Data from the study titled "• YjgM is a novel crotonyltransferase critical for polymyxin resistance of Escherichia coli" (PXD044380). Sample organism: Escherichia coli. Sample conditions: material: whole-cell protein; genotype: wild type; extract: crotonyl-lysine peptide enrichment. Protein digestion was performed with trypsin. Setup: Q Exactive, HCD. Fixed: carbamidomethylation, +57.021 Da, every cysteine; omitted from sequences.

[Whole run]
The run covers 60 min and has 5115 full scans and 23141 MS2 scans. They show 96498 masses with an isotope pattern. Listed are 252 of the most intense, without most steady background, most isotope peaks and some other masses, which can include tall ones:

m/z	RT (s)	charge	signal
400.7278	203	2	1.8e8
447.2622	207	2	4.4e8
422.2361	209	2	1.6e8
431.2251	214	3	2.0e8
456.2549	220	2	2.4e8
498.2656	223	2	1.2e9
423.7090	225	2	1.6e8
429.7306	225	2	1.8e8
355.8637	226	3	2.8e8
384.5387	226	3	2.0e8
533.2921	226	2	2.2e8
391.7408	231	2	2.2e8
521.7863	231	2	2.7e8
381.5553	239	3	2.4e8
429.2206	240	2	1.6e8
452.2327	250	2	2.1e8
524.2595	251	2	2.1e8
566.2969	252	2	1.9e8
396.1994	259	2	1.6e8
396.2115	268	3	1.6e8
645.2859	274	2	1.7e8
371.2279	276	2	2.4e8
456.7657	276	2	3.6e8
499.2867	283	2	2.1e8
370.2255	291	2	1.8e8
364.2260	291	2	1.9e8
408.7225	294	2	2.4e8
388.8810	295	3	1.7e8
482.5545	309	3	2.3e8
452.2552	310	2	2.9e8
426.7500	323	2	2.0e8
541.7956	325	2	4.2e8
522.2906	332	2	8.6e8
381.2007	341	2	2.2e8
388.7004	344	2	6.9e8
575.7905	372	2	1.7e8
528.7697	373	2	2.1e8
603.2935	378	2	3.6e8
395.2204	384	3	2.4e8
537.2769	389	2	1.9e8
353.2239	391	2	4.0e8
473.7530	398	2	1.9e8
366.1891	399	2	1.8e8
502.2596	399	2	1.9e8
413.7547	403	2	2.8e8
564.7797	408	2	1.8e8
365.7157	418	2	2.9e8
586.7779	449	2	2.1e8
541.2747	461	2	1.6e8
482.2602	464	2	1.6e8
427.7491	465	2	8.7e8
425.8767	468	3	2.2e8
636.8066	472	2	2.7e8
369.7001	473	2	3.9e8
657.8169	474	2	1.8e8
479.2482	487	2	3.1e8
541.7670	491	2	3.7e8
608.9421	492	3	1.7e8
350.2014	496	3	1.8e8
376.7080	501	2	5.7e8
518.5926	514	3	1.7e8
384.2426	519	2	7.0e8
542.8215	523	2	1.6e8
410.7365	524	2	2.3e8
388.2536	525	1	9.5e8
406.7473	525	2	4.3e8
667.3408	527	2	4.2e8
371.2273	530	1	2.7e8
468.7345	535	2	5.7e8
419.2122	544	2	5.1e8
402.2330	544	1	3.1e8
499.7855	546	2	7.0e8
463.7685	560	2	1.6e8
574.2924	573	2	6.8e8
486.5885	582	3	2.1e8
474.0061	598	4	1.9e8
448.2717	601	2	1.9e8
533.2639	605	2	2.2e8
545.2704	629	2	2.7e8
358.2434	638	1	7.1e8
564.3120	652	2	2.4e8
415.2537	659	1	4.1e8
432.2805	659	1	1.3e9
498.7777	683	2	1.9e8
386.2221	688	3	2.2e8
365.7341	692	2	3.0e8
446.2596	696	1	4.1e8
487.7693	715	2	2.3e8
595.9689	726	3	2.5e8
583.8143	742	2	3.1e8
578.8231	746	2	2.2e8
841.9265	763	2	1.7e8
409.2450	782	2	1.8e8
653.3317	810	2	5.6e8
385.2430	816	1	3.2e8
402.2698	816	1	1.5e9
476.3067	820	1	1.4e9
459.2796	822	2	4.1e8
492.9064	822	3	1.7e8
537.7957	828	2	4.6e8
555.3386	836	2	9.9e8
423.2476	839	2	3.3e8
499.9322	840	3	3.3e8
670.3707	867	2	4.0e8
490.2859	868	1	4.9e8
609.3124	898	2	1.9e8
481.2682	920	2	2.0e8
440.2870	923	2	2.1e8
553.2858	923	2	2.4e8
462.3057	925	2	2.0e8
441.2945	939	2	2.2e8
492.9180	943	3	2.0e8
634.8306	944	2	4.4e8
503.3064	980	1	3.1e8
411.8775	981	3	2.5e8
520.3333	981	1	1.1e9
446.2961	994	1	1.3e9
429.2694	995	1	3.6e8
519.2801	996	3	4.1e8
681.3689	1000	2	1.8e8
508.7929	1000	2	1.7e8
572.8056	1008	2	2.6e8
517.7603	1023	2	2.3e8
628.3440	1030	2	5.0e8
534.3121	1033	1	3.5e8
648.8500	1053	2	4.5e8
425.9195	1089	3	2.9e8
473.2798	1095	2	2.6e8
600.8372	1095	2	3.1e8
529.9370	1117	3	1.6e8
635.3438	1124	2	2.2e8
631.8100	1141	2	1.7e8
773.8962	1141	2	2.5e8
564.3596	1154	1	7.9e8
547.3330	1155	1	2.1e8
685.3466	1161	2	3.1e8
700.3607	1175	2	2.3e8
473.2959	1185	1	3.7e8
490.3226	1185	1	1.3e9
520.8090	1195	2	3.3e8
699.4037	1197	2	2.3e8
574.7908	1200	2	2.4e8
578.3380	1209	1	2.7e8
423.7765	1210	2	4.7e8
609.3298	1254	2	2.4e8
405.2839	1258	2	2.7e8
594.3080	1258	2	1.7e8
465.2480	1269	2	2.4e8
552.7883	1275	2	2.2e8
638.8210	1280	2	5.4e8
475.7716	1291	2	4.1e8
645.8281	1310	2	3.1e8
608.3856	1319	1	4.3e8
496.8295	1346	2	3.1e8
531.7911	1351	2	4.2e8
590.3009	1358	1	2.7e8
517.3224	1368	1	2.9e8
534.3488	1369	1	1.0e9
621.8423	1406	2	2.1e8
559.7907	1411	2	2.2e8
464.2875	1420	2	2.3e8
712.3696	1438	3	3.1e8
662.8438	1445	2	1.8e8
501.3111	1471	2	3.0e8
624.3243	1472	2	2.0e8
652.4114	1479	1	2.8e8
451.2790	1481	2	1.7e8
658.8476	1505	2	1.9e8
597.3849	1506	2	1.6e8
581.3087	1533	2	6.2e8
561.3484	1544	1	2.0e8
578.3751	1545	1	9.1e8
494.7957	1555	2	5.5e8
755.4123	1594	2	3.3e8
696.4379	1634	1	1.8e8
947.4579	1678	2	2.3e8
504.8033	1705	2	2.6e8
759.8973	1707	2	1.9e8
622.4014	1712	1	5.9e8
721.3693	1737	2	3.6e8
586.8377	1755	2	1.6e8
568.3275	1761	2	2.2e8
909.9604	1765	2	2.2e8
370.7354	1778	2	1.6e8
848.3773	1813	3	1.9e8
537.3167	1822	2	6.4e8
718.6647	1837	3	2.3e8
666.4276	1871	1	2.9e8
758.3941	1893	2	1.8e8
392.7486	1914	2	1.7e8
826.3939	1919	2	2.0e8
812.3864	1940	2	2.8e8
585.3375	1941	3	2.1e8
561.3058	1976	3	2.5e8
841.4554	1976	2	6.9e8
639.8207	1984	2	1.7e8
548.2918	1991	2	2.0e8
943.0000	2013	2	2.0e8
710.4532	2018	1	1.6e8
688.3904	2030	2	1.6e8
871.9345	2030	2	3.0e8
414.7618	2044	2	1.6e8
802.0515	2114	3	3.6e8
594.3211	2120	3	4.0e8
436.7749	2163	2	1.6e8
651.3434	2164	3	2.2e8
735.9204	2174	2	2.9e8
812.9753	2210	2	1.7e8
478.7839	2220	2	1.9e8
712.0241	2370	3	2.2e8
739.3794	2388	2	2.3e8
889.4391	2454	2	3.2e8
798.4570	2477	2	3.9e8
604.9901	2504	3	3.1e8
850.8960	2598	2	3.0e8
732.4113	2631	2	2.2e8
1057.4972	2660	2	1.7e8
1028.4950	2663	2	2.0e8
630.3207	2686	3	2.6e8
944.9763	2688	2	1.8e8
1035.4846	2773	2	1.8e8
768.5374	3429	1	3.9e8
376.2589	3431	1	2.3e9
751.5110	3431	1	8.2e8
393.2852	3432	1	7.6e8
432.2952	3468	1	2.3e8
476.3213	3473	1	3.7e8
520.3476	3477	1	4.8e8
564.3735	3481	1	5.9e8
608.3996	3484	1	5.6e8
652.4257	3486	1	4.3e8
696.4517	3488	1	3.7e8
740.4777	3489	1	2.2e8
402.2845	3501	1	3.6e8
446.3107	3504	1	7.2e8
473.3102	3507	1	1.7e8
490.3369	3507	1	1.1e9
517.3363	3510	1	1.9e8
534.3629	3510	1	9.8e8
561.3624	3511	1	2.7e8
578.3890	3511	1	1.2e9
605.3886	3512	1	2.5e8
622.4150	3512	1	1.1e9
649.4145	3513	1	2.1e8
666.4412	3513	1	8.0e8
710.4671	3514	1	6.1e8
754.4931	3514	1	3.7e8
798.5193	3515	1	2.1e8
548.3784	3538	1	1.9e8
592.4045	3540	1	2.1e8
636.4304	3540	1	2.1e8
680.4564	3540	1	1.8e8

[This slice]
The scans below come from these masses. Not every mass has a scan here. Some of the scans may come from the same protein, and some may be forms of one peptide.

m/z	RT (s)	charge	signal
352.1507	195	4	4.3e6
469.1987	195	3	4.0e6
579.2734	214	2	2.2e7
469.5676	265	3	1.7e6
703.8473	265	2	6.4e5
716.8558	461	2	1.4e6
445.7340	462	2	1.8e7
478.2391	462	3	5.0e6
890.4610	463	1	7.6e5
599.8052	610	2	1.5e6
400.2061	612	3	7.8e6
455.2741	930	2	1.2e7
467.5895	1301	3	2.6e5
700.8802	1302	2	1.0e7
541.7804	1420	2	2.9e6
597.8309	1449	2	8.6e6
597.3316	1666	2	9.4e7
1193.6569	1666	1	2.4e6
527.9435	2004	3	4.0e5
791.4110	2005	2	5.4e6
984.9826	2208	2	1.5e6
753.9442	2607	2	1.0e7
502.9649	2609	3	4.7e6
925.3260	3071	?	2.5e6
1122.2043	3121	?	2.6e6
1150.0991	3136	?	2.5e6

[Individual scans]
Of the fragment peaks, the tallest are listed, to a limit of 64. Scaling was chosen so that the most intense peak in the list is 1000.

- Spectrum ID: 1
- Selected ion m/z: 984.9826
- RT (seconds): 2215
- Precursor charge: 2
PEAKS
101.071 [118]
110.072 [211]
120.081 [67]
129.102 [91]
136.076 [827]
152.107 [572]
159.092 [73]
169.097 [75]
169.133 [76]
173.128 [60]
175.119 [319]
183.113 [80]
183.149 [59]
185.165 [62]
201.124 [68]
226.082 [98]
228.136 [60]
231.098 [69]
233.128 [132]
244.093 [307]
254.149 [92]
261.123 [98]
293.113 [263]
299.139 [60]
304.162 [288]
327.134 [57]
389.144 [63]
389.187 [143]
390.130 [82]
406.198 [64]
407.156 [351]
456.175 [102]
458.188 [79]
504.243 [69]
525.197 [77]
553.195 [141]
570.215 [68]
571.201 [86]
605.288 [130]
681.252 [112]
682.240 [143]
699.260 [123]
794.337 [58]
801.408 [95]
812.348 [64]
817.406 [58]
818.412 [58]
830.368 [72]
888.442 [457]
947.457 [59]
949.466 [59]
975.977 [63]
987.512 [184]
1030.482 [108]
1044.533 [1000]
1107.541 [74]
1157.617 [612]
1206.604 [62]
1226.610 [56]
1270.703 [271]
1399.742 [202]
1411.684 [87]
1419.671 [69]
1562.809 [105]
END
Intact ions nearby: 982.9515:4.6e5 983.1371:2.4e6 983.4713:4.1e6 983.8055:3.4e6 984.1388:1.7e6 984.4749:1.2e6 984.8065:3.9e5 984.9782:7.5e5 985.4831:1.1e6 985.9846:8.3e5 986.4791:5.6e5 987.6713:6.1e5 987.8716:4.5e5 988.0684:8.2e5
Assignments: y1 at 175.12, y2 at 304.16, y4 at 504.24, y5 at 605.29, y6 at 801.41, y7 at 888.44, y8 at 987.51, y9 at 1044.53, y10 at 1157.62, y11 at 1270.70, y12 at 1399.74, y13 at 1562.81, b2 at 244.09, b3 at 407.16, b4 at 570.22, b5 at 699.26, b6 at 812.35, b2-H2O at 226.08, b3-H2O at 389.14, b3-NH3 at 390.13, b4-NH3 at 553.20, b5-H2O at 681.25, b5-NH3 at 682.24, b6-H2O at 794.34, a1 at 101.07, p-H2O 2+ at 975.98, internal YE at 293.11, internal YY-CO at 299.14, internal YY at 327.13, internal YEI at 406.20, internal YYE at 456.18, internal DYYE at 571.20, immonium Y at 136.08
Top hit: QDYYEILGVSK[Crotonyl]TAEER [99%]
From: Chaperone protein DnaJ (dnaJ, Q8XA65)

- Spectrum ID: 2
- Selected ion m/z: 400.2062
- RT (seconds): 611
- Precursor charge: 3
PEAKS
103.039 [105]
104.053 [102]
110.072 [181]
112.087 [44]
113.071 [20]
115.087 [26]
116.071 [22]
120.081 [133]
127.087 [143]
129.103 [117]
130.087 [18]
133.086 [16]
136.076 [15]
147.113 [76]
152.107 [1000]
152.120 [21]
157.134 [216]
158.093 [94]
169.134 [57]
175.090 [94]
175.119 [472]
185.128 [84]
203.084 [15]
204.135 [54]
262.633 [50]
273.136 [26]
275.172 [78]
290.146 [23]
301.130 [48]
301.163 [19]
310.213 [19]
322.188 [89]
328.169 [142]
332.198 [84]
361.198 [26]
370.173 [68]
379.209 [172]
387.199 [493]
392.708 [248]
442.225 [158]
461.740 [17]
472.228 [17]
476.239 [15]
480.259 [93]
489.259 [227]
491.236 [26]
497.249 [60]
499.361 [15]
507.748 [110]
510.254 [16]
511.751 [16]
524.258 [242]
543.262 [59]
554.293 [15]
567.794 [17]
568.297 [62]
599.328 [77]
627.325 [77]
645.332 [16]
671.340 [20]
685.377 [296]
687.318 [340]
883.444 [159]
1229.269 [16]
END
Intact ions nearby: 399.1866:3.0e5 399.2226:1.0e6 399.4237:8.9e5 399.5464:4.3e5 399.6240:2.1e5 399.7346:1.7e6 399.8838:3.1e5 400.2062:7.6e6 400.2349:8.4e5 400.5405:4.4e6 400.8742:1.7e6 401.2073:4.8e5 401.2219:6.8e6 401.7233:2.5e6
Assignments: y1 at 175.12, y2 at 290.15, y3 at 387.20, y4 at 524.26, y4 2+ at 262.63, y5 at 687.32, y6 at 883.44, y6 2+ at 442.23, y7 2+ at 507.75, y8 2+ at 543.26, b2 at 185.13, y1-NH3 at 158.09, y3-NH3 at 370.17, a2 at 157.13, internal AM-CO at 175.09, internal AM at 203.08, internal YH-CO at 273.14, internal YH at 301.13, internal MK[Crotonyl] at 328.17, internal MK[Crotonyl]Y at 491.24, internal K[Crotonyl]YH at 497.25, immonium M at 104.05, immonium H at 110.07, immonium R-NH3 at 112.09, immonium Y at 136.08
Top hit: LAMK[Crotonyl]YHPDR [99%]
From: Chaperone protein DnaJ (dnaJ, Q8XA65)

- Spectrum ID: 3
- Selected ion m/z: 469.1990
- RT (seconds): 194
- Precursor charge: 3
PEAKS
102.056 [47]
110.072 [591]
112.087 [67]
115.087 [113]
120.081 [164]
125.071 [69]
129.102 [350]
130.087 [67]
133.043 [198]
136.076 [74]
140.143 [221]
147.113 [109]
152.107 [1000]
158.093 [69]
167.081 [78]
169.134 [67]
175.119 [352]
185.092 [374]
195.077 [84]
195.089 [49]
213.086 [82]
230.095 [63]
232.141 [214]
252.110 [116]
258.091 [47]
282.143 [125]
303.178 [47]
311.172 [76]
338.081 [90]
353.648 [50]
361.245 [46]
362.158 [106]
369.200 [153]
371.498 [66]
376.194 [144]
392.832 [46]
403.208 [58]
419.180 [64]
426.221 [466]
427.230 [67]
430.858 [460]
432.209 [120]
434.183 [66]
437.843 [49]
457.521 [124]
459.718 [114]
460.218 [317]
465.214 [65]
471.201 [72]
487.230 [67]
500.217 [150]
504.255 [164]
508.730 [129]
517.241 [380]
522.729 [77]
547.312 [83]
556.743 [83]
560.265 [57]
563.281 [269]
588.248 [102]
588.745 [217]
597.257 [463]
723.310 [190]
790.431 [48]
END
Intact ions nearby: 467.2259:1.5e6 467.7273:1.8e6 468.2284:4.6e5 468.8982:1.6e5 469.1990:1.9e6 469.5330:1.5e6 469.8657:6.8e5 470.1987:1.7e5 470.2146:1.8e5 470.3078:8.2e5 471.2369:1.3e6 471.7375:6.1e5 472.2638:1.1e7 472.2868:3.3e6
Assignments: y1 at 175.12, y2 at 232.14, y3 at 369.20, y4 at 426.22, y5 at 563.28, y5 2+ at 282.14, y6 at 723.31, y6 2+ at 362.16, y7 2+ at 460.22, y8 2+ at 517.24, y9 2+ at 597.26, y10 3+ at 430.86, b2 at 213.09, y1-NH3 at 158.09, y6-NH3 2+ at 353.65, y8-NH3 2+ at 508.73, y9-NH3 2+ at 588.75, b2-H2O at 195.08, a2 at 185.09, internal HG at 195.09, internal PC-CO at 230.10, internal GHG at 252.11, internal PC at 258.09, internal NK[Crotonyl] at 311.17, internal CNK[Crotonyl] at 471.20, immonium H at 110.07, immonium R-NH3 at 112.09, immonium C(cam) at 133.04
Top hit: DPCNK[Crotonyl]CHGHGR [99%]
From: Chaperone protein DnaJ (dnaJ, Q8XA65)

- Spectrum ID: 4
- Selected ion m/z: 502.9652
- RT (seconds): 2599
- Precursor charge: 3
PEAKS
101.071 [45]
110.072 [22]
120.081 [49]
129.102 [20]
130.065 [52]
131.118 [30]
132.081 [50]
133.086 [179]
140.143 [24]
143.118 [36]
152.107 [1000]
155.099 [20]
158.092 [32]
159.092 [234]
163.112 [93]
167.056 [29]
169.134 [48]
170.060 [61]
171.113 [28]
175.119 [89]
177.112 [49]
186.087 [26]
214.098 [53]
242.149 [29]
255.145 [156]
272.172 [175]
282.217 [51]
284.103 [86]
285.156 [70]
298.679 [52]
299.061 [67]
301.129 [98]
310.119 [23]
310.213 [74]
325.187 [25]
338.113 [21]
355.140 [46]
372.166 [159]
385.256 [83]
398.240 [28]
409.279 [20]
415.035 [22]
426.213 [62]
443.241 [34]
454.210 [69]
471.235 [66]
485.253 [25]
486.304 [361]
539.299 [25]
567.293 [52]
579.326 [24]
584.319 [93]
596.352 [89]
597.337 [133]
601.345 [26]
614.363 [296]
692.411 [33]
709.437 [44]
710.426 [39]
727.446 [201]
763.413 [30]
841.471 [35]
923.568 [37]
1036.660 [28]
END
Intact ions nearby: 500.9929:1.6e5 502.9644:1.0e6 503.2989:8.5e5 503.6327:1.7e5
Assignments: y1 at 175.12, y2 at 272.17, y3 at 385.26, y4 at 486.30, y5 at 614.36, y6 at 727.45, y7 at 923.57, y8 at 1036.66, b2 at 301.13, b3 at 372.17, b4 at 471.24, b5 at 584.32, y1-NH3 at 158.09, y2-NH3 at 255.15, y5-H2O at 596.35, y5-NH3 at 597.34, y5-H2O 2+ at 298.68, y6-H2O at 709.44, y6-NH3 at 710.43, b2-NH3 at 284.10, b3-NH3 at 355.14, b4-NH3 at 454.21, b5-NH3 at 567.29, b6-NH3 at 763.41, a4 at 443.24, internal AV-CO at 143.12, internal AV at 171.11, internal NA at 186.09, internal LQ at 242.15, internal LK[Crotonyl]-CO at 282.22, internal NAV at 285.16, internal LK[Crotonyl] at 310.21, internal NAVL at 398.24, internal VLK[Crotonyl] at 409.28, immonium Q at 101.07, immonium W at 159.09
Top hit: WNAVLK[Crotonyl]LQTLPR [99%]
From: Small ribosomal subunit protein uS14 (rpsN, P0AG61)

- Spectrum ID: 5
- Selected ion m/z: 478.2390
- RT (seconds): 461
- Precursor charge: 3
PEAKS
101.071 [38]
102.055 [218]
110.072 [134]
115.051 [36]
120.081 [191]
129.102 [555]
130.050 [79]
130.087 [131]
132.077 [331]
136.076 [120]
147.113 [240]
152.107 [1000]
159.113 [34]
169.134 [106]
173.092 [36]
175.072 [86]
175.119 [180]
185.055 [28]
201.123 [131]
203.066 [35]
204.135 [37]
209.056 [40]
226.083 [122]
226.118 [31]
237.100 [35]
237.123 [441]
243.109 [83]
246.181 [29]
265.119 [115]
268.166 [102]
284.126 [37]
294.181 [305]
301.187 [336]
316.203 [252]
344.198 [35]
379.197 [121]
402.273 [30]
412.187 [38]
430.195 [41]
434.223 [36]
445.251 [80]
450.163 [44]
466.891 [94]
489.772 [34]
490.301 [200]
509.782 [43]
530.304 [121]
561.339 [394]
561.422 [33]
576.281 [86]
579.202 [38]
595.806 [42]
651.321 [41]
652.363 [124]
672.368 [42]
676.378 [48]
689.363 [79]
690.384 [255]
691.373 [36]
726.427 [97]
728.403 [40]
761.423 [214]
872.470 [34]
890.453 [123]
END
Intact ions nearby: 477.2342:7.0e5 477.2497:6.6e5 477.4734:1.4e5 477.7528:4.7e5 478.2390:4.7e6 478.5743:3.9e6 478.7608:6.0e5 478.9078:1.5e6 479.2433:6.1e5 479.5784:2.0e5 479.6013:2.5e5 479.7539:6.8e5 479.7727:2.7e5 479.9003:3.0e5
Assignments: y1 at 147.11, y2 at 294.18, y3 at 490.30, y4 at 561.34, y5 at 690.38, y6 at 761.42, y8 2+ at 509.78, y10 2+ at 595.81, b2 at 243.11, y1-H2O at 129.10, y1-NH3 at 130.09, y5-H2O at 672.37, y11-NH3 2+ at 651.32, b2-NH3 at 226.08, internal GDKE at 430.20, immonium Q at 101.07, immonium E at 102.06, immonium F at 120.08
Top hit: NQGDKEAEAK[Crotonyl]FK [99%]
From: Chaperone protein DnaJ (dnaJ, Q8XA65)

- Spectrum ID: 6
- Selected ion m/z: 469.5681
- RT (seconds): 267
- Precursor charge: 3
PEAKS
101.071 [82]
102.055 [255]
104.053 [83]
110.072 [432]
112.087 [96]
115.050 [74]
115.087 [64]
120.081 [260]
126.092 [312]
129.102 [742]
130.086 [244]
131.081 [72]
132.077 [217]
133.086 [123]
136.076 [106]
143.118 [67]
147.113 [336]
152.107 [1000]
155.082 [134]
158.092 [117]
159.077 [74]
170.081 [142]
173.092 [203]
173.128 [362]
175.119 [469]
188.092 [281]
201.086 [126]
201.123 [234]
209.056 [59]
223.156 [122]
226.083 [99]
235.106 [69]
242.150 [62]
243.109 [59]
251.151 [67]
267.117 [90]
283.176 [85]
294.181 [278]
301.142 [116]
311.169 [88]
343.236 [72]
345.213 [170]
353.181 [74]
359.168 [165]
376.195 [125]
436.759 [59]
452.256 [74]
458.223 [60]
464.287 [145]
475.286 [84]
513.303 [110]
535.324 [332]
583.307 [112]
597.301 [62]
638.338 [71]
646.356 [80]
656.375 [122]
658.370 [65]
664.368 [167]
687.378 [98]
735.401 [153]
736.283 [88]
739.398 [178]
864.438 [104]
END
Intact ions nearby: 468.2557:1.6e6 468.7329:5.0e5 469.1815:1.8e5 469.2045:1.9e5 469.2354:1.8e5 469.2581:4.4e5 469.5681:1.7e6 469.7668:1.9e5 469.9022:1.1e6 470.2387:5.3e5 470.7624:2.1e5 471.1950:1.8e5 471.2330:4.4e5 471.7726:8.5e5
Relative to scan 5, this peptide measures about 26.01 Da lighter. The peaks in common include that scan's b2, y1 and y2. Shifted by that mass: scan 5's y3 to 464.29, y4 to 535.32, y5 to 664.37, y6 to 735.40.
Assignments: y1 at 147.11, y2 at 294.18, y3 at 464.29, y4 at 535.32, y5 at 664.37, y6 at 735.40, b2 at 243.11, y1-H2O at 129.10, y1-NH3 at 130.09, y5-H2O at 646.36, b2-NH3 at 226.08, internal KEAE at 458.22, immonium Q at 101.07, immonium E at 102.06, immonium F at 120.08, immonium K(ac)-NH3 at 126.09, immonium K(ac) at 143.12
Top hit: NQGDKEAEAK[Acetyl]FK [90%]
From: Chaperone protein DnaJ (dnaJ, Q8XA65)

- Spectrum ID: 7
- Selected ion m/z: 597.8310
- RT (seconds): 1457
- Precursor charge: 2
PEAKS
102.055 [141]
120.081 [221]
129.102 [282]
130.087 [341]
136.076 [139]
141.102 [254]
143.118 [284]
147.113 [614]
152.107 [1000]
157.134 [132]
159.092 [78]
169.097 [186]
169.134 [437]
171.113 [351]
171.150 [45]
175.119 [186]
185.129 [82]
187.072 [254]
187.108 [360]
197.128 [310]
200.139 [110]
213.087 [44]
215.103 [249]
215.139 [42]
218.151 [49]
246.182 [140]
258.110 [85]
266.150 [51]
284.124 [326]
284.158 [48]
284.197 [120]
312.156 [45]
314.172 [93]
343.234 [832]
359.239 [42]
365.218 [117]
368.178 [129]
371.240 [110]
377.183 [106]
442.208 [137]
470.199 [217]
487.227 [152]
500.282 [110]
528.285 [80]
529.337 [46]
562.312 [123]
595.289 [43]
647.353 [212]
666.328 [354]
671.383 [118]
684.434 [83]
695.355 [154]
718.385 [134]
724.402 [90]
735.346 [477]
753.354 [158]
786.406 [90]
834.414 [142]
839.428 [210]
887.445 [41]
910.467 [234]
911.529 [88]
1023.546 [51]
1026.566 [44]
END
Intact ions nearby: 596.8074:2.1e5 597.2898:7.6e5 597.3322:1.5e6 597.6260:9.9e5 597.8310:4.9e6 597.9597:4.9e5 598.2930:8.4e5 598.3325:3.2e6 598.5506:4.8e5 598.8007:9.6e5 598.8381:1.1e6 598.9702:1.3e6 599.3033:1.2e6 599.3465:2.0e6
Assignments: y1 at 147.11, y2 at 218.15, y3 at 365.22, y4 at 528.29, y5 at 724.40, y6 at 839.43, y7 at 910.47, y8 at 1023.55, b2 at 171.11, b3 at 284.20, y1-H2O at 129.10, y1-NH3 at 130.09, y2-H2O at 200.14, a2 at 143.12, immonium F at 120.08, immonium Y at 136.08
Top hit: VALADK[Crotonyl]YFAK as its M+1 isotope [90%]
From: Small ribosomal subunit protein uS14 (rpsN, P0AG61)

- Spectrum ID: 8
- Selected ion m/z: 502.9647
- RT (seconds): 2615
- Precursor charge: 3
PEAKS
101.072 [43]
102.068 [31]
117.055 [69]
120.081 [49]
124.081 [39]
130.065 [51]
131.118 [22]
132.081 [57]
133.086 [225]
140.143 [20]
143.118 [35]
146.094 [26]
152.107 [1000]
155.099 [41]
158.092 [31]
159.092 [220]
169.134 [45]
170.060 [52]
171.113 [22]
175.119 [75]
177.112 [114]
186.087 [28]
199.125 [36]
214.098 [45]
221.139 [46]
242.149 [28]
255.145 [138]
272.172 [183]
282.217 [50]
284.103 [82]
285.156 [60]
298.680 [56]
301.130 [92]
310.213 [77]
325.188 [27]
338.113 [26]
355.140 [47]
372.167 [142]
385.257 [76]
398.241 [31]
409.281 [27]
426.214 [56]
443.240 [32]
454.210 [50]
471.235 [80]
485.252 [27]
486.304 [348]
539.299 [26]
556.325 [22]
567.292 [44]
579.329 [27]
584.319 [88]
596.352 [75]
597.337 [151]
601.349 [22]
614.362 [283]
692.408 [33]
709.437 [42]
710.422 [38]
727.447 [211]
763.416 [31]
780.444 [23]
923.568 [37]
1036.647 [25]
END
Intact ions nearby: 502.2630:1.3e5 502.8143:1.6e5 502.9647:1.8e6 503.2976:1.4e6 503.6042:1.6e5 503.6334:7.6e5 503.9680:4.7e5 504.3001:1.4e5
The same precursor as scan 4 and at about the same time. Recurring here: that scan's y1, y2, y3, y4, y5, y6, y7 and y8.
Assignments: y1 at 175.12, y2 at 272.17, y3 at 385.26, y4 at 486.30, y5 at 614.36, y6 at 727.45, y7 at 923.57, y8 at 1036.65, b2 at 301.13, b3 at 372.17, b4 at 471.24, b5 at 584.32, b6 at 780.44, y1-NH3 at 158.09, y2-NH3 at 255.15, y5-H2O at 596.35, y5-NH3 at 597.34, y5-H2O 2+ at 298.68, y6-H2O at 709.44, y6-NH3 at 710.42, b2-NH3 at 284.10, b3-NH3 at 355.14, b4-NH3 at 454.21, b5-NH3 at 567.29, b6-NH3 at 763.42, a4 at 443.24, a5 at 556.33, internal AV-CO at 143.12, internal AV at 171.11, internal NA at 186.09, internal LQ at 242.15, internal LK[Crotonyl]-CO at 282.22, internal NAV at 285.16, internal LK[Crotonyl] at 310.21, internal NAVL at 398.24, internal VLK[Crotonyl] at 409.28, immonium Q at 101.07, immonium W at 159.09
Top hit: WNAVLK[Crotonyl]LQTLPR [99%]
From: Small ribosomal subunit protein uS14 (rpsN, P0AG61)

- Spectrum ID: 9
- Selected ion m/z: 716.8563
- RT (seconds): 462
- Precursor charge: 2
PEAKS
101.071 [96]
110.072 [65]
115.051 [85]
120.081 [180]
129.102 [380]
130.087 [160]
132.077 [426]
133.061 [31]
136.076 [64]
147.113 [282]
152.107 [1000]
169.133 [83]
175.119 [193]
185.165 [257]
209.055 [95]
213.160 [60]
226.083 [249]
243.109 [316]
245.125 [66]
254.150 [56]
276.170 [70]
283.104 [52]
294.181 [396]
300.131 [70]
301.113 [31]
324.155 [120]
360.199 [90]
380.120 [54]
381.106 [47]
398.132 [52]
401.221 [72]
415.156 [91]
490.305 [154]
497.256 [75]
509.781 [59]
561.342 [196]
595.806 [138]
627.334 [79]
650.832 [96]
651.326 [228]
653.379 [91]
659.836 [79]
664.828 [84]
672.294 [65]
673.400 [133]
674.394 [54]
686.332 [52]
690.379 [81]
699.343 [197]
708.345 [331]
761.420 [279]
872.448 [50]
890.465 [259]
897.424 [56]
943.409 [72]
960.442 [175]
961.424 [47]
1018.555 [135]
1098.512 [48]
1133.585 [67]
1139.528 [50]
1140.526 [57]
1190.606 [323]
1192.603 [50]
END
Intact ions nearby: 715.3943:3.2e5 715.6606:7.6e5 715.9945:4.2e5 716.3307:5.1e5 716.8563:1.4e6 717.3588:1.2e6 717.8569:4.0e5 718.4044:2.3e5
The same neutral mass as scan 5, in a different charge state and at about the same time. Recurring here: that scan's y1, y2, y3, y4, y5, y6, y8 2+ and y10 2+.
Assignments: y1 at 147.11, y2 at 294.18, y3 at 490.31, y4 at 561.34, y5 at 690.38, y6 at 761.42, y7 at 890.47, y8 at 1018.56, y8 2+ at 509.78, y9 at 1133.59, y10 at 1190.61, y10 2+ at 595.81, y11 2+ at 659.84, b2 at 243.11, b3 at 300.13, b4 at 415.16, b6 at 672.29, b9 at 943.41, b10 at 1139.53, y1-H2O at 129.10, y1-NH3 at 130.09, y2-H2O at 276.17, y7-H2O at 872.45, y11-H2O 2+ at 650.83, y11-NH3 2+ at 651.33, b2-NH3 at 226.08, b3-NH3 at 283.10, b4-NH3 at 398.13, p-NH3 2+ at 708.35, internal QGD at 301.11, immonium Q at 101.07, immonium F at 120.08, b10 isotope at 1140.53
Top hit: NQGDKEAEAK[Crotonyl]FK [99%]
From: Chaperone protein DnaJ (dnaJ, Q8XA65)

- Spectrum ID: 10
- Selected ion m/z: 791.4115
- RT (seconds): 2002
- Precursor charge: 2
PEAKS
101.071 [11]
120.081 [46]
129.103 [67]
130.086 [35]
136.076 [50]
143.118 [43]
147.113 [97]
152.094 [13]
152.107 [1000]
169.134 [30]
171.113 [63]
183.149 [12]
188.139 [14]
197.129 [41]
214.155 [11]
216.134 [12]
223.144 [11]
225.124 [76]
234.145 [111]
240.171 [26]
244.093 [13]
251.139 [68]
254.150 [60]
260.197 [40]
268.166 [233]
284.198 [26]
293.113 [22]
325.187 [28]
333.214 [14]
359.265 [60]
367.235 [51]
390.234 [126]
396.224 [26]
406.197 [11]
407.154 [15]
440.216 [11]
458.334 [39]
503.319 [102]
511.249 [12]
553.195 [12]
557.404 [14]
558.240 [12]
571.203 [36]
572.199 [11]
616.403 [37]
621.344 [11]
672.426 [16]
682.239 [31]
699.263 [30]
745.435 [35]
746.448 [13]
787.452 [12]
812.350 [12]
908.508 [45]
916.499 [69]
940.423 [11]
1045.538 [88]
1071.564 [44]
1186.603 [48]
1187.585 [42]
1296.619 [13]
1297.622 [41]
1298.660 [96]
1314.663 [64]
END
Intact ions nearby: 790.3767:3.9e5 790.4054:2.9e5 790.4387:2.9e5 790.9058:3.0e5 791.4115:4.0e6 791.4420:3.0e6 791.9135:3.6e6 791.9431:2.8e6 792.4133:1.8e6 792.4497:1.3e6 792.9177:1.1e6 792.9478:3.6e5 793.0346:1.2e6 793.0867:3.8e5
Assignments: y1 at 147.11, y2 at 234.15, y3 at 333.21, y4 at 390.23, y5 at 503.32, y6 at 616.40, y8 at 908.51, y9 at 1071.56, y10 at 1186.60, y11 at 1314.66, b2 at 268.17, b3 at 396.22, b4 at 511.25, y1-H2O at 129.10, y1-NH3 at 130.09, y2-H2O at 216.13, y11-NH3 at 1297.62, b2-NH3 at 251.14, a2 at 240.17, internal ILG at 284.20, internal YEI at 406.20, internal QDY at 407.15, internal K[Crotonyl]QD at 440.22, internal DYYE at 571.20, immonium Q at 101.07, immonium Y at 136.08
Top hit: AK[Crotonyl]QDYYEILGVSK [99%]
From: Chaperone protein DnaJ (dnaJ, Q8XA65)

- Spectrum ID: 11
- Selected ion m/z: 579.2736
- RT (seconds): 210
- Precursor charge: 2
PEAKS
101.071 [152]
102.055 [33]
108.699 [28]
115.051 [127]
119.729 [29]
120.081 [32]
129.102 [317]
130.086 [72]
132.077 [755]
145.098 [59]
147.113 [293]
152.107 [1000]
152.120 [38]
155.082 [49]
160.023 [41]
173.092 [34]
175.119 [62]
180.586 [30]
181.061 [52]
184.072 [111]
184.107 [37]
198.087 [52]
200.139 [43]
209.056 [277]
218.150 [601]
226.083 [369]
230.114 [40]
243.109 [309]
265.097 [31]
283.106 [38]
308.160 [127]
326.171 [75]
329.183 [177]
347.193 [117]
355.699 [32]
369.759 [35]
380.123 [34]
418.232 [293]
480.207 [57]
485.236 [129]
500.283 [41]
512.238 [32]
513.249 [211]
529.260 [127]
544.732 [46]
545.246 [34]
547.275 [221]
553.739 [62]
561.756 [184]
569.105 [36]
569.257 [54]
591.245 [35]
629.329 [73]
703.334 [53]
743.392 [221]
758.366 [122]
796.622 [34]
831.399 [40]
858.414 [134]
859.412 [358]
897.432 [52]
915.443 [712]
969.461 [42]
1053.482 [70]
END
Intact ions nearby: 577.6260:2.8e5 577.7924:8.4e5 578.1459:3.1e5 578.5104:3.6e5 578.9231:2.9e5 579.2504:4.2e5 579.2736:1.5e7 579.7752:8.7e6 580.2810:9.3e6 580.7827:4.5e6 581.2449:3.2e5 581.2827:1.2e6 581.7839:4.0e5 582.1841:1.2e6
Against scan 9, this peptide measures about 275.17 Da lighter. The peaks in common include that scan's b2 and y1. Shifted by that mass: scan 9's y8 to 743.39 (y6 here), y9 to 858.41 (y7 here), y10 to 915.44 (y8 here).
Assignments: y1 at 147.11, y2 at 218.15, y3 at 347.19, y4 at 418.23, y5 at 547.28, y6 at 743.39, y7 at 858.41, y8 at 915.44, b2 at 243.11, y1-H2O at 129.10, y1-NH3 at 130.09, y2-H2O at 200.14, y3-H2O at 329.18, y5-H2O at 529.26, y8-H2O at 897.43, y9-H2O 2+ at 513.25, b2-NH3 at 226.08, b3-NH3 at 283.11, internal K[Crotonyl]E-H2O at 308.16, internal K[Crotonyl]E at 326.17, internal DK[Crotonyl]EA at 512.24, immonium Q at 101.07, immonium E at 102.06
Top hit: NQGDK[Crotonyl]EAEAK [99%]
From: Chaperone protein DnaJ (dnaJ, Q8XA65)

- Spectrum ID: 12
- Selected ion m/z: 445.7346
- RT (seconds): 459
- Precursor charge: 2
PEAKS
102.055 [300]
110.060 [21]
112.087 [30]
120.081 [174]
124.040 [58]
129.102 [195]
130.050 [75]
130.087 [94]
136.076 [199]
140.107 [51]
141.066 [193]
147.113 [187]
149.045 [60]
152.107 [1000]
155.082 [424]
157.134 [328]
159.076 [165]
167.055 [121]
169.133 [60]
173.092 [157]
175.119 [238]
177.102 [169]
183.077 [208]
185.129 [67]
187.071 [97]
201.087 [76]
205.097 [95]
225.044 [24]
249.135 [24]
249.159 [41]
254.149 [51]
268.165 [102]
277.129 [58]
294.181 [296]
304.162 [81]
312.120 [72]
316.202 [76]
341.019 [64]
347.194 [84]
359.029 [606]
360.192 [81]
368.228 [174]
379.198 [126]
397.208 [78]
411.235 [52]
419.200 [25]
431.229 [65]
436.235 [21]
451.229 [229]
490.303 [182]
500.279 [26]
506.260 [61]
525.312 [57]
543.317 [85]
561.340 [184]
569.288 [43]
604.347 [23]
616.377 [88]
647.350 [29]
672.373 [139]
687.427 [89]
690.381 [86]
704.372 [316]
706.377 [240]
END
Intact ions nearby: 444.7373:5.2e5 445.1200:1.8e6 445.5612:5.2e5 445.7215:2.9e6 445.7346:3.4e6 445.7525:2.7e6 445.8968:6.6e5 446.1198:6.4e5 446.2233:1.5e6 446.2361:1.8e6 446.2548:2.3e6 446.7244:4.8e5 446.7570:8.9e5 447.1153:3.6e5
Against scan 5, this peptide measures about 542.24 Da lighter. The peaks in common include scan 5's y1, y2, y3, y4 and y5.
Assignments: y1 at 147.11, y2 at 294.18, y3 at 490.30, y4 at 561.34, y5 at 690.38, b2 at 201.09, y1-H2O at 129.10, y1-NH3 at 130.09, y5-H2O at 672.37, b2-H2O at 183.08, b3-H2O at 312.12, a1 at 102.06, a2 at 173.09, internal EAK[Crotonyl]-H2O at 379.20, internal EAK[Crotonyl] at 397.21, immonium F at 120.08
Top hit: EAEAK[Crotonyl]FK [99%]
From: Chaperone protein DnaJ (dnaJ, Q8XA65)

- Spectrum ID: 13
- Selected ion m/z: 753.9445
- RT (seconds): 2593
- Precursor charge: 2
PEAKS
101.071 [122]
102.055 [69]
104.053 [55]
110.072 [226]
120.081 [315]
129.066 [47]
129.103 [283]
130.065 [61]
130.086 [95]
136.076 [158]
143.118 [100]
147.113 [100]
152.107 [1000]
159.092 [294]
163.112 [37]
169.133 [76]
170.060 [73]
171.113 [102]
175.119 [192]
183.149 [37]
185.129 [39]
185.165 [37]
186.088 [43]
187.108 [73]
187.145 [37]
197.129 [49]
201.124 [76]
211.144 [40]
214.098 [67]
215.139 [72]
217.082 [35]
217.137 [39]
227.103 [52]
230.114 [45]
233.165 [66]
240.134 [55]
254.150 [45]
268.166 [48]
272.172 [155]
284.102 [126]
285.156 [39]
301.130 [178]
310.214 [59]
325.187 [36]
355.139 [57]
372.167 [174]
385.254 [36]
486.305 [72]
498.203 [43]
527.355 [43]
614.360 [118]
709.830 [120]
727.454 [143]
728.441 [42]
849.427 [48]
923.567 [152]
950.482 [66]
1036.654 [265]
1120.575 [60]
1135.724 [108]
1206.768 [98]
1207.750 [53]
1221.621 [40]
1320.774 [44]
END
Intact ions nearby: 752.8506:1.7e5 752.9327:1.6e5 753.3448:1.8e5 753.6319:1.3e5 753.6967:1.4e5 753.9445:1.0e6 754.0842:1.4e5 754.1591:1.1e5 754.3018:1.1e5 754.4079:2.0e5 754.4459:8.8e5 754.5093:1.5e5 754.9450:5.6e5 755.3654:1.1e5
Same neutral mass as scan 4, at another charge and at about the same time. The peaks in common include scan 4's y1, y2, y3, y4, y5, y6, y7 and y8.
Assignments: y1 at 175.12, y2 at 272.17, y3 at 385.25, y4 at 486.31, y5 at 614.36, y6 at 727.45, y7 at 923.57, y8 at 1036.65, y9 at 1135.72, y10 at 1206.77, b2 at 301.13, b3 at 372.17, b2-NH3 at 284.10, b3-NH3 at 355.14, internal NAV at 285.16, immonium Q at 101.07, immonium W at 159.09
Top hit: WNAVLK[Crotonyl]LQTLPR [99%]
From: Small ribosomal subunit protein uS14 (rpsN, P0AG61)

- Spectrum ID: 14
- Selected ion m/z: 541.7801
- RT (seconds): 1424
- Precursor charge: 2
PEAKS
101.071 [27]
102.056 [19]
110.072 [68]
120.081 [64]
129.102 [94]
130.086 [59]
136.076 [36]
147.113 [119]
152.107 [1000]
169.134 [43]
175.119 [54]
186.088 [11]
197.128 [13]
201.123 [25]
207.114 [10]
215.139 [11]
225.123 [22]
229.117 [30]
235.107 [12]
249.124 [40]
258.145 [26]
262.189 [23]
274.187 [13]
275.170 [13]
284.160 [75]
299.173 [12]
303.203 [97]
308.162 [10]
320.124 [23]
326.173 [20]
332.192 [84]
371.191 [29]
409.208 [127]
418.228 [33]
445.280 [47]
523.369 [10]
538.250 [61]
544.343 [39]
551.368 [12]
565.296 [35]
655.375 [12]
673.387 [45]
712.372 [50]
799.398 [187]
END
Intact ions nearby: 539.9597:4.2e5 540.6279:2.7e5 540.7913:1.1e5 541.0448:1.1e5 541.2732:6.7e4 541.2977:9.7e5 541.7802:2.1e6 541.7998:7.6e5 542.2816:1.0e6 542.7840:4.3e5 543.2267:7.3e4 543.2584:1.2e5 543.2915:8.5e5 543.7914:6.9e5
Assignments: y1 at 147.11, y3 at 303.20, y4 at 418.23, y5 at 565.30, y6 at 712.37, y7 at 799.40, b2 at 284.16, b3 at 371.19, y1-H2O at 129.10, y1-NH3 at 130.09, internal FDG at 320.12, immonium F at 120.08
Top hit: SK[Crotonyl]SFFDGVK [99%]
From: Chaperone protein DnaJ (dnaJ, Q8XA65)

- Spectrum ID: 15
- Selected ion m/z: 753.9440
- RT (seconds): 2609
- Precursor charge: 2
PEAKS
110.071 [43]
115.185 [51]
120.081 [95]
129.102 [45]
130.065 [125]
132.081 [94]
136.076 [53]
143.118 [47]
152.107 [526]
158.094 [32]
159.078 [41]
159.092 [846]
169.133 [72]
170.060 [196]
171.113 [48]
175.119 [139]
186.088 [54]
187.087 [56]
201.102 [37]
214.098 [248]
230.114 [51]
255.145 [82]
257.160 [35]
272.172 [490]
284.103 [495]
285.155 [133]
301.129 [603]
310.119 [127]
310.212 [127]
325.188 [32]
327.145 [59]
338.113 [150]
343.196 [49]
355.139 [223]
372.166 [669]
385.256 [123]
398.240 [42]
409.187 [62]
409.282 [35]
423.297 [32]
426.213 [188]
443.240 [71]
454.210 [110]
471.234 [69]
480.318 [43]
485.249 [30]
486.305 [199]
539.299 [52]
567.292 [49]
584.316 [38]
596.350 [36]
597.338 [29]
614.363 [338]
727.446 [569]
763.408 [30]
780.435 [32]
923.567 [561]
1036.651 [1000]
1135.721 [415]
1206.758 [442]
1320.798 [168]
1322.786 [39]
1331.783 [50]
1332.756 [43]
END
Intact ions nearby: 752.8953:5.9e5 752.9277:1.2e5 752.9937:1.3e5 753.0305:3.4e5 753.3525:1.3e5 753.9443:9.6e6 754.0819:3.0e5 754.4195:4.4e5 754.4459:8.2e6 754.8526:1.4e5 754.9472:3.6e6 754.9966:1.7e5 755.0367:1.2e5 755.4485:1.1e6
Same neutral mass as scan 4, at another charge and at about the same time. The peaks in common include that scan's y1, y2, y3, y4, y5, y6, y7 and y8.
Assignments: y1 at 175.12, y2 at 272.17, y3 at 385.26, y4 at 486.31, y5 at 614.36, y6 at 727.45, y7 at 923.57, y8 at 1036.65, y9 at 1135.72, y10 at 1206.76, y11 at 1320.80, b2 at 301.13, b3 at 372.17, b4 at 471.23, b5 at 584.32, b6 at 780.44, b11 at 1332.76, y1-NH3 at 158.09, y2-NH3 at 255.15, y5-H2O at 596.35, y5-NH3 at 597.34, b2-NH3 at 284.10, b3-NH3 at 355.14, b4-NH3 at 454.21, b5-NH3 at 567.29, b6-NH3 at 763.41, a4 at 443.24, internal AV-CO at 143.12, internal AV at 171.11, internal NA at 186.09, internal QT at 230.11, internal NAV at 285.16, internal LK[Crotonyl] at 310.21, internal LQT-H2O at 325.19, internal LQT at 343.20, internal NAVL at 398.24, internal VLK[Crotonyl] at 409.28, internal LK[Crotonyl]L at 423.30, internal AVLK[Crotonyl] at 480.32, immonium W at 159.09
Top hit: WNAVLK[Crotonyl]LQTLPR [99%]
From: Small ribosomal subunit protein uS14 (rpsN, P0AG61)

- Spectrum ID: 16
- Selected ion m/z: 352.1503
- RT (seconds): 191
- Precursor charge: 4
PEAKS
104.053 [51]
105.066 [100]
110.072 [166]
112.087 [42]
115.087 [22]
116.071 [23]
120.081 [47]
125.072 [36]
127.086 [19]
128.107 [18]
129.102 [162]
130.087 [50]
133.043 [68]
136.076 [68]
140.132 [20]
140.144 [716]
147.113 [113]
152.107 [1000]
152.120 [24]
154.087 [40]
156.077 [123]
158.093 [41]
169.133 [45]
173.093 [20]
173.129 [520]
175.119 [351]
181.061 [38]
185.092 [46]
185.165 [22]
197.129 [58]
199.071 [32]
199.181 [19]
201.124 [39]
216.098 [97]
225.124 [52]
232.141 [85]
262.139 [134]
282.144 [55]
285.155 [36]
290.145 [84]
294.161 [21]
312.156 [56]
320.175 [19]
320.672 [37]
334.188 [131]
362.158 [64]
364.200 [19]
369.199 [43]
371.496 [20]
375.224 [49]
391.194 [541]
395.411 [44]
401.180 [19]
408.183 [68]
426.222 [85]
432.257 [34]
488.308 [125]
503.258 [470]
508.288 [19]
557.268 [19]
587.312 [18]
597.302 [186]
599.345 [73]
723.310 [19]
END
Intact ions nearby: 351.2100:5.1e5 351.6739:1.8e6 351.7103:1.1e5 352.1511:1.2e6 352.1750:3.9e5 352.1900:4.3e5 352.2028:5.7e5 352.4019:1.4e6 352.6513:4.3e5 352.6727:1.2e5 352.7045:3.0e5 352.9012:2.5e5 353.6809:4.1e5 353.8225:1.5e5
The same neutral mass as scan 3, at another charge and at about the same time. The peaks in common include that scan's y1, y2, y3, y4, y5 2+, y6 and y6 2+.
Assignments: y1 at 175.12, y2 at 232.14, y3 at 369.20, y4 at 426.22, y5 2+ at 282.14, y6 at 723.31, y6 2+ at 362.16, y1-NH3 at 158.09, a2 at 185.09, immonium H at 110.07, immonium R-NH3 at 112.09, immonium C(cam) at 133.04
Top hit: DPCNK[Crotonyl]CHGHGR [90%]
From: Chaperone protein DnaJ (dnaJ, Q8XA65)

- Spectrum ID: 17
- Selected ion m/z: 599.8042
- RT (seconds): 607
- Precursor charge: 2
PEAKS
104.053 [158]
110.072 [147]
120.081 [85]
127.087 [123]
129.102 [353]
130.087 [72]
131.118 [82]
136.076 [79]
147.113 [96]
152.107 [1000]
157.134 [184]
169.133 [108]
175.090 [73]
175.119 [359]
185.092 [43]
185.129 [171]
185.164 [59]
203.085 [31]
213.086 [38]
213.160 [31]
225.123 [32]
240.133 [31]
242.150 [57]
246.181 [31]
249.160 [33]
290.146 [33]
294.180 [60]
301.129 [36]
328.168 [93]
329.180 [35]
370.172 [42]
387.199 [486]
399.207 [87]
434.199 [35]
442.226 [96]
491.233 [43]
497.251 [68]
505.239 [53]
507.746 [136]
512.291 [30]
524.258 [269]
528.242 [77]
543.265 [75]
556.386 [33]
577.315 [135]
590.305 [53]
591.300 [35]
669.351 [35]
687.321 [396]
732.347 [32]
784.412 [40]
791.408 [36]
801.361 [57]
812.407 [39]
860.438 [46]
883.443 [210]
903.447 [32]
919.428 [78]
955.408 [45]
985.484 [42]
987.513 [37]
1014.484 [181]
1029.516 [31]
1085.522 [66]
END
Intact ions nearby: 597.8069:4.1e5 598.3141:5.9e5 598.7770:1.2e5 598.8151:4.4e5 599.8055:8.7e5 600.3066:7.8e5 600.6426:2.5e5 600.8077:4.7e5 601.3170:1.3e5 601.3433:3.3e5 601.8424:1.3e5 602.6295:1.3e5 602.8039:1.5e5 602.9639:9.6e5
Same neutral mass as scan 2, in a different charge state and at about the same time. Recurring here: that scan's y2, y3, y4, y5, y6, y6 2+, y7 2+ and y8 2+.
Assignments: y1 at 175.12, y2 at 290.15, y3 at 387.20, y4 at 524.26, y5 at 687.32, y6 at 883.44, y6 2+ at 442.23, y7 at 1014.48, y7 2+ at 507.75, y8 at 1085.52, y8 2+ at 543.27, b2 at 185.13, b4 at 512.29, b6 at 812.41, y3-NH3 at 370.17, b5-H2O 2+ at 329.18, a2 at 157.13, internal AM-CO at 175.09, internal PD-CO at 185.09, internal AM at 203.09, internal PD at 213.09, internal YH at 301.13, internal MK[Crotonyl] at 328.17, internal AMK[Crotonyl] at 399.21, internal MK[Crotonyl]Y at 491.23, internal K[Crotonyl]YH at 497.25, immonium M at 104.05, immonium H at 110.07, immonium Y at 136.08
Top hit: LAMK[Crotonyl]YHPDR [99%]
From: Chaperone protein DnaJ (dnaJ, Q8XA65)

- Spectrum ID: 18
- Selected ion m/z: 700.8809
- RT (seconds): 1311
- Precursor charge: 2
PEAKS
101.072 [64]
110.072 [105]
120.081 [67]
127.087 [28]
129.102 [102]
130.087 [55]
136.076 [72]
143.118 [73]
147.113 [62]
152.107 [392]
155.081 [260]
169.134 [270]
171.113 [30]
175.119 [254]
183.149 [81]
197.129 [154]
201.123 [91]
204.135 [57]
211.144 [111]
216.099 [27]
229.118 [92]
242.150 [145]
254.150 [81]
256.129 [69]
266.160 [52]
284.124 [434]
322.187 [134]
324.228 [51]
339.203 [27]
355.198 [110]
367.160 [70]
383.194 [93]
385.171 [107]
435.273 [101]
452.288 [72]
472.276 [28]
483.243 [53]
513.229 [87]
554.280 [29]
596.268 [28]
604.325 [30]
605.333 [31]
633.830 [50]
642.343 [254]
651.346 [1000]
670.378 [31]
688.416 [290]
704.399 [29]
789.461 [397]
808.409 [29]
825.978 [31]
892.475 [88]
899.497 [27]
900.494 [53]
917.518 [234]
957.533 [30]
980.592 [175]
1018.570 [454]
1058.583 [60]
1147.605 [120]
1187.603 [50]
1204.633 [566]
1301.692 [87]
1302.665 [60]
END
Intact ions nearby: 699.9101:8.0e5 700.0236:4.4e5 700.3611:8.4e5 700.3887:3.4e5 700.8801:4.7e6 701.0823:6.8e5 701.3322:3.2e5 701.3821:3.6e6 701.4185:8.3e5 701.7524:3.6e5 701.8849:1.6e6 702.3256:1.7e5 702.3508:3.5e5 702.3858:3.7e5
Assignments: y1 at 175.12, y2 at 322.19, y3 at 435.27, y5 at 688.42, y6 at 789.46, y7 at 917.52, y8 at 1018.57, y9 at 1147.61, y10 at 1204.63, y11 at 1301.69, y11 2+ at 651.35, b2 at 197.13, b3 at 254.15, b4 at 383.19, y7-NH3 at 900.49, y10-NH3 at 1187.60, y11-H2O 2+ at 642.34, a2 at 169.13, a4 at 355.20, internal PG-CO at 127.09, internal PG at 155.08, internal PGE at 284.12, internal PGET at 385.17, internal PGETQ at 513.23, immonium Q at 101.07, immonium F at 120.08
Top hit: VPGETQTGK[Crotonyl]LFR [99%]
From: Chaperone protein DnaJ (dnaJ, Q8XA65)

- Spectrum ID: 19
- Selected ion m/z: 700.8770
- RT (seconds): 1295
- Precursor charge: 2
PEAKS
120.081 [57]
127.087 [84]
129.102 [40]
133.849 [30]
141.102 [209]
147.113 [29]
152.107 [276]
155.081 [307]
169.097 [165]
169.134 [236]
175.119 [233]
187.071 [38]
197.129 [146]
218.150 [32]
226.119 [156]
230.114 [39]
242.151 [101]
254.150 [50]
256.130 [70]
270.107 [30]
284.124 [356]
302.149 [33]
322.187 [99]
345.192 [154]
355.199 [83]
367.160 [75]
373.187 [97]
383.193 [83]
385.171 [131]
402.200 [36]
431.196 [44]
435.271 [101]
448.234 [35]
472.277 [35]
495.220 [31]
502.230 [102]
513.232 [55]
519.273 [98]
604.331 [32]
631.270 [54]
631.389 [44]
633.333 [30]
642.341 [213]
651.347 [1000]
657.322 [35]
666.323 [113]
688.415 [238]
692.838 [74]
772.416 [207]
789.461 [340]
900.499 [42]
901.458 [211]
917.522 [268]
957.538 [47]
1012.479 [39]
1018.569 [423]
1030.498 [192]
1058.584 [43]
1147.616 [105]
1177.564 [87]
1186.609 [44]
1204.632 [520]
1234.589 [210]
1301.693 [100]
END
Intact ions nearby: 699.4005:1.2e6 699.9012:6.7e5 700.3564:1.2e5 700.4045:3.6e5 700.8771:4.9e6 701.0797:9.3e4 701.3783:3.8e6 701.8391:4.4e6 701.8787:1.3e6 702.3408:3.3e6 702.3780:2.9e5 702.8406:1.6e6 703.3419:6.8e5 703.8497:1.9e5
Same precursor as scan 18 and at about the same time. Shared peaks include that scan's y5, y6, y7, y8, y9, y10, y11 and y11 2+.
Assignments: y1 at 175.12, y2 at 322.19, y3 at 435.27, y4 at 631.39, y5 at 688.42, y6 at 789.46, y7 at 917.52, y8 at 1018.57, y9 at 1147.62, y10 at 1204.63, y11 at 1301.69, y11 2+ at 651.35, b2 at 197.13, b3 at 254.15, b4 at 383.19, y7-NH3 at 900.50, y11-H2O 2+ at 642.34, a2 at 169.13, a4 at 355.20, internal PG-CO at 127.09, internal PG at 155.08, internal GE at 187.07, internal TQ at 230.11, internal PGE at 284.12, internal PGET at 385.17, internal PGETQ at 513.23, immonium F at 120.08
Top hit: VPGETQTGK[Crotonyl]LFR [99%]
From: Chaperone protein DnaJ (dnaJ, Q8XA65)

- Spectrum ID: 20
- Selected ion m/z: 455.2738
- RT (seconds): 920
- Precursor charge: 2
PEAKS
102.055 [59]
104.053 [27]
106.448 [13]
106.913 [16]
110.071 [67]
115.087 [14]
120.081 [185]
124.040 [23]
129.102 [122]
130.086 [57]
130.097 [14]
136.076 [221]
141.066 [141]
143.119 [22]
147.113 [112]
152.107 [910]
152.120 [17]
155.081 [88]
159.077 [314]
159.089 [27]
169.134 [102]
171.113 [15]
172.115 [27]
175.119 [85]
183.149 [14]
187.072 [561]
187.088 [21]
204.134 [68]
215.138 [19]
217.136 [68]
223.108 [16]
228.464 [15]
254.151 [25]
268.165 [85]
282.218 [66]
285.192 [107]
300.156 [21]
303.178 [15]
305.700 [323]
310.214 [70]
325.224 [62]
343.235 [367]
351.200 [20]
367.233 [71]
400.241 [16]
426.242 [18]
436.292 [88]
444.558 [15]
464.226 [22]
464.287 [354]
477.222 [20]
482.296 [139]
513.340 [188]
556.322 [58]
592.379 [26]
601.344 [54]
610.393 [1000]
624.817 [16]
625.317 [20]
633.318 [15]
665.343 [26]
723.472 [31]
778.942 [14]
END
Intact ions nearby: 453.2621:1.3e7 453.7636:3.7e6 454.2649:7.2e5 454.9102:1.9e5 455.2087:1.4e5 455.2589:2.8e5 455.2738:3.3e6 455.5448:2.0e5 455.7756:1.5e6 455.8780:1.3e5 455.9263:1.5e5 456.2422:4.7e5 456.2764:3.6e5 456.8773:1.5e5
Assignments: y1 at 147.11, y2 at 343.24, y4 at 513.34, y5 at 610.39, y5 2+ at 305.70, y6 at 723.47, b2 at 187.07, b3 at 300.16, y1-H2O at 129.10, y1-NH3 at 130.09, y2-H2O at 325.22, a2 at 159.08, internal GL-CO at 143.12, internal PG at 155.08, internal GL at 171.11, internal IPG at 268.17, internal LK[Crotonyl]-CO at 282.22, internal LK[Crotonyl] at 310.21, internal GLK[Crotonyl] at 367.23, internal PGLK[Crotonyl] at 464.29, immonium E at 102.06
Top hit: GEIPGLK[Crotonyl]K [99%]
From: Small ribosomal subunit protein uS14 (rpsN, P0AG61)

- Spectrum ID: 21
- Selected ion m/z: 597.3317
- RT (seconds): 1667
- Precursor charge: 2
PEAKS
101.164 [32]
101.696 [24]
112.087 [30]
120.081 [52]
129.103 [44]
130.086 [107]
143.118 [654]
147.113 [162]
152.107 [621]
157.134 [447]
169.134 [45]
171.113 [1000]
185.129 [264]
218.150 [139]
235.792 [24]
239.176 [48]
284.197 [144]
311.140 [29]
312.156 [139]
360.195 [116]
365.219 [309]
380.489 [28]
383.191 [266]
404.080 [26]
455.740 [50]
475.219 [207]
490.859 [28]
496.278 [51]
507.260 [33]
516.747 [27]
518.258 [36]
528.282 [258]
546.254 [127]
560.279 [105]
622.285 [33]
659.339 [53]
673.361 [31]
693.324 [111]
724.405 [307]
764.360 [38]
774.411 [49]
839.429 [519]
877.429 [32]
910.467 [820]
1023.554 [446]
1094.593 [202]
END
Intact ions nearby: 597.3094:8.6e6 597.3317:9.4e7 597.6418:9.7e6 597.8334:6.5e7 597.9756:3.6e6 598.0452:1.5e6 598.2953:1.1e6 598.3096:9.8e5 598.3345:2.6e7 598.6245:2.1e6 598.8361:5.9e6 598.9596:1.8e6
Assignments: y1 at 147.11, y2 at 218.15, y3 at 365.22, y4 at 528.28, y5 at 724.41, y6 at 839.43, y7 at 910.47, y7 2+ at 455.74, y8 at 1023.55, y9 at 1094.59, b2 at 171.11, b3 at 284.20, y1-H2O at 129.10, y1-NH3 at 130.09, a2 at 143.12, internal AL-CO at 157.13, internal AL at 185.13, internal YF at 311.14, internal DK[Crotonyl] at 312.16, internal K[Crotonyl]Y at 360.20, internal ADK[Crotonyl] at 383.19, internal DK[Crotonyl]Y at 475.22, internal LADK[Crotonyl] at 496.28, internal K[Crotonyl]YF at 507.26, internal ADK[Crotonyl]Y at 546.25, internal DK[Crotonyl]YF at 622.29, immonium F at 120.08
Top hit: VALADK[Crotonyl]YFAK [99%]
From: Small ribosomal subunit protein uS14 (rpsN, P0AG61)

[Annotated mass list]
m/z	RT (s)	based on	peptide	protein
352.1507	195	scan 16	DPCNK[Crotonyl]CHGHGR	dnaJ
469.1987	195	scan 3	DPCNK[Crotonyl]CHGHGR	dnaJ
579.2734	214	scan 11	NQGDK[Crotonyl]EAEAK	dnaJ
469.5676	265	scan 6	NQGDKEAEAK[Acetyl]FK	dnaJ
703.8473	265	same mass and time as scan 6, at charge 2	NQGDKEAEAK[Acetyl]FK	dnaJ
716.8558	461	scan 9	NQGDKEAEAK[Crotonyl]FK	dnaJ
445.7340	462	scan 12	EAEAK[Crotonyl]FK	dnaJ
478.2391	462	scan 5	NQGDKEAEAK[Crotonyl]FK	dnaJ
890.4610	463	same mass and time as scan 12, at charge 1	EAEAK[Crotonyl]FK	dnaJ
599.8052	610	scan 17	LAMK[Crotonyl]YHPDR	dnaJ
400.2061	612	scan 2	LAMK[Crotonyl]YHPDR	dnaJ
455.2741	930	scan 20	GEIPGLK[Crotonyl]K	rpsN
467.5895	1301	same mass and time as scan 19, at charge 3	VPGETQTGK[Crotonyl]LFR	dnaJ
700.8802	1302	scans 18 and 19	VPGETQTGK[Crotonyl]LFR	dnaJ
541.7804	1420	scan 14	SK[Crotonyl]SFFDGVK	dnaJ
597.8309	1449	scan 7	VALADK[Crotonyl]YFAK as its M+1 isotope	rpsN
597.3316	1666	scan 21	VALADK[Crotonyl]YFAK	rpsN
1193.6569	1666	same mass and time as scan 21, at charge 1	VALADK[Crotonyl]YFAK	rpsN
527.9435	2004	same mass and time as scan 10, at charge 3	AK[Crotonyl]QDYYEILGVSK	dnaJ
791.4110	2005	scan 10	AK[Crotonyl]QDYYEILGVSK	dnaJ
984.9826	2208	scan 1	QDYYEILGVSK[Crotonyl]TAEER	dnaJ
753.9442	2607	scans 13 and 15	WNAVLK[Crotonyl]LQTLPR	rpsN
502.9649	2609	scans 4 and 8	WNAVLK[Crotonyl]LQTLPR	rpsN
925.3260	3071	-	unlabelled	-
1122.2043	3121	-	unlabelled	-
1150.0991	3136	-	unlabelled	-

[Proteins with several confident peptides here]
- Scans 1, 2, 3, 5, 6, 9, 10, 11, 12, 14, 16, 17, 18 and 19: 9 peptides of Chaperone protein DnaJ (dnaJ, Q8XA65). These scans cover residues 2-19, 28-48, 195-205, 293-304 and 360-368 of its 376 residues.
- Scans 4, 7, 8, 13, 15, 20 and 21: 3 peptides of Small ribosomal subunit protein uS14 (rpsN, P0AG61). These scans cover residues 14-23, 42-53 and 91-98 of its 101 residues.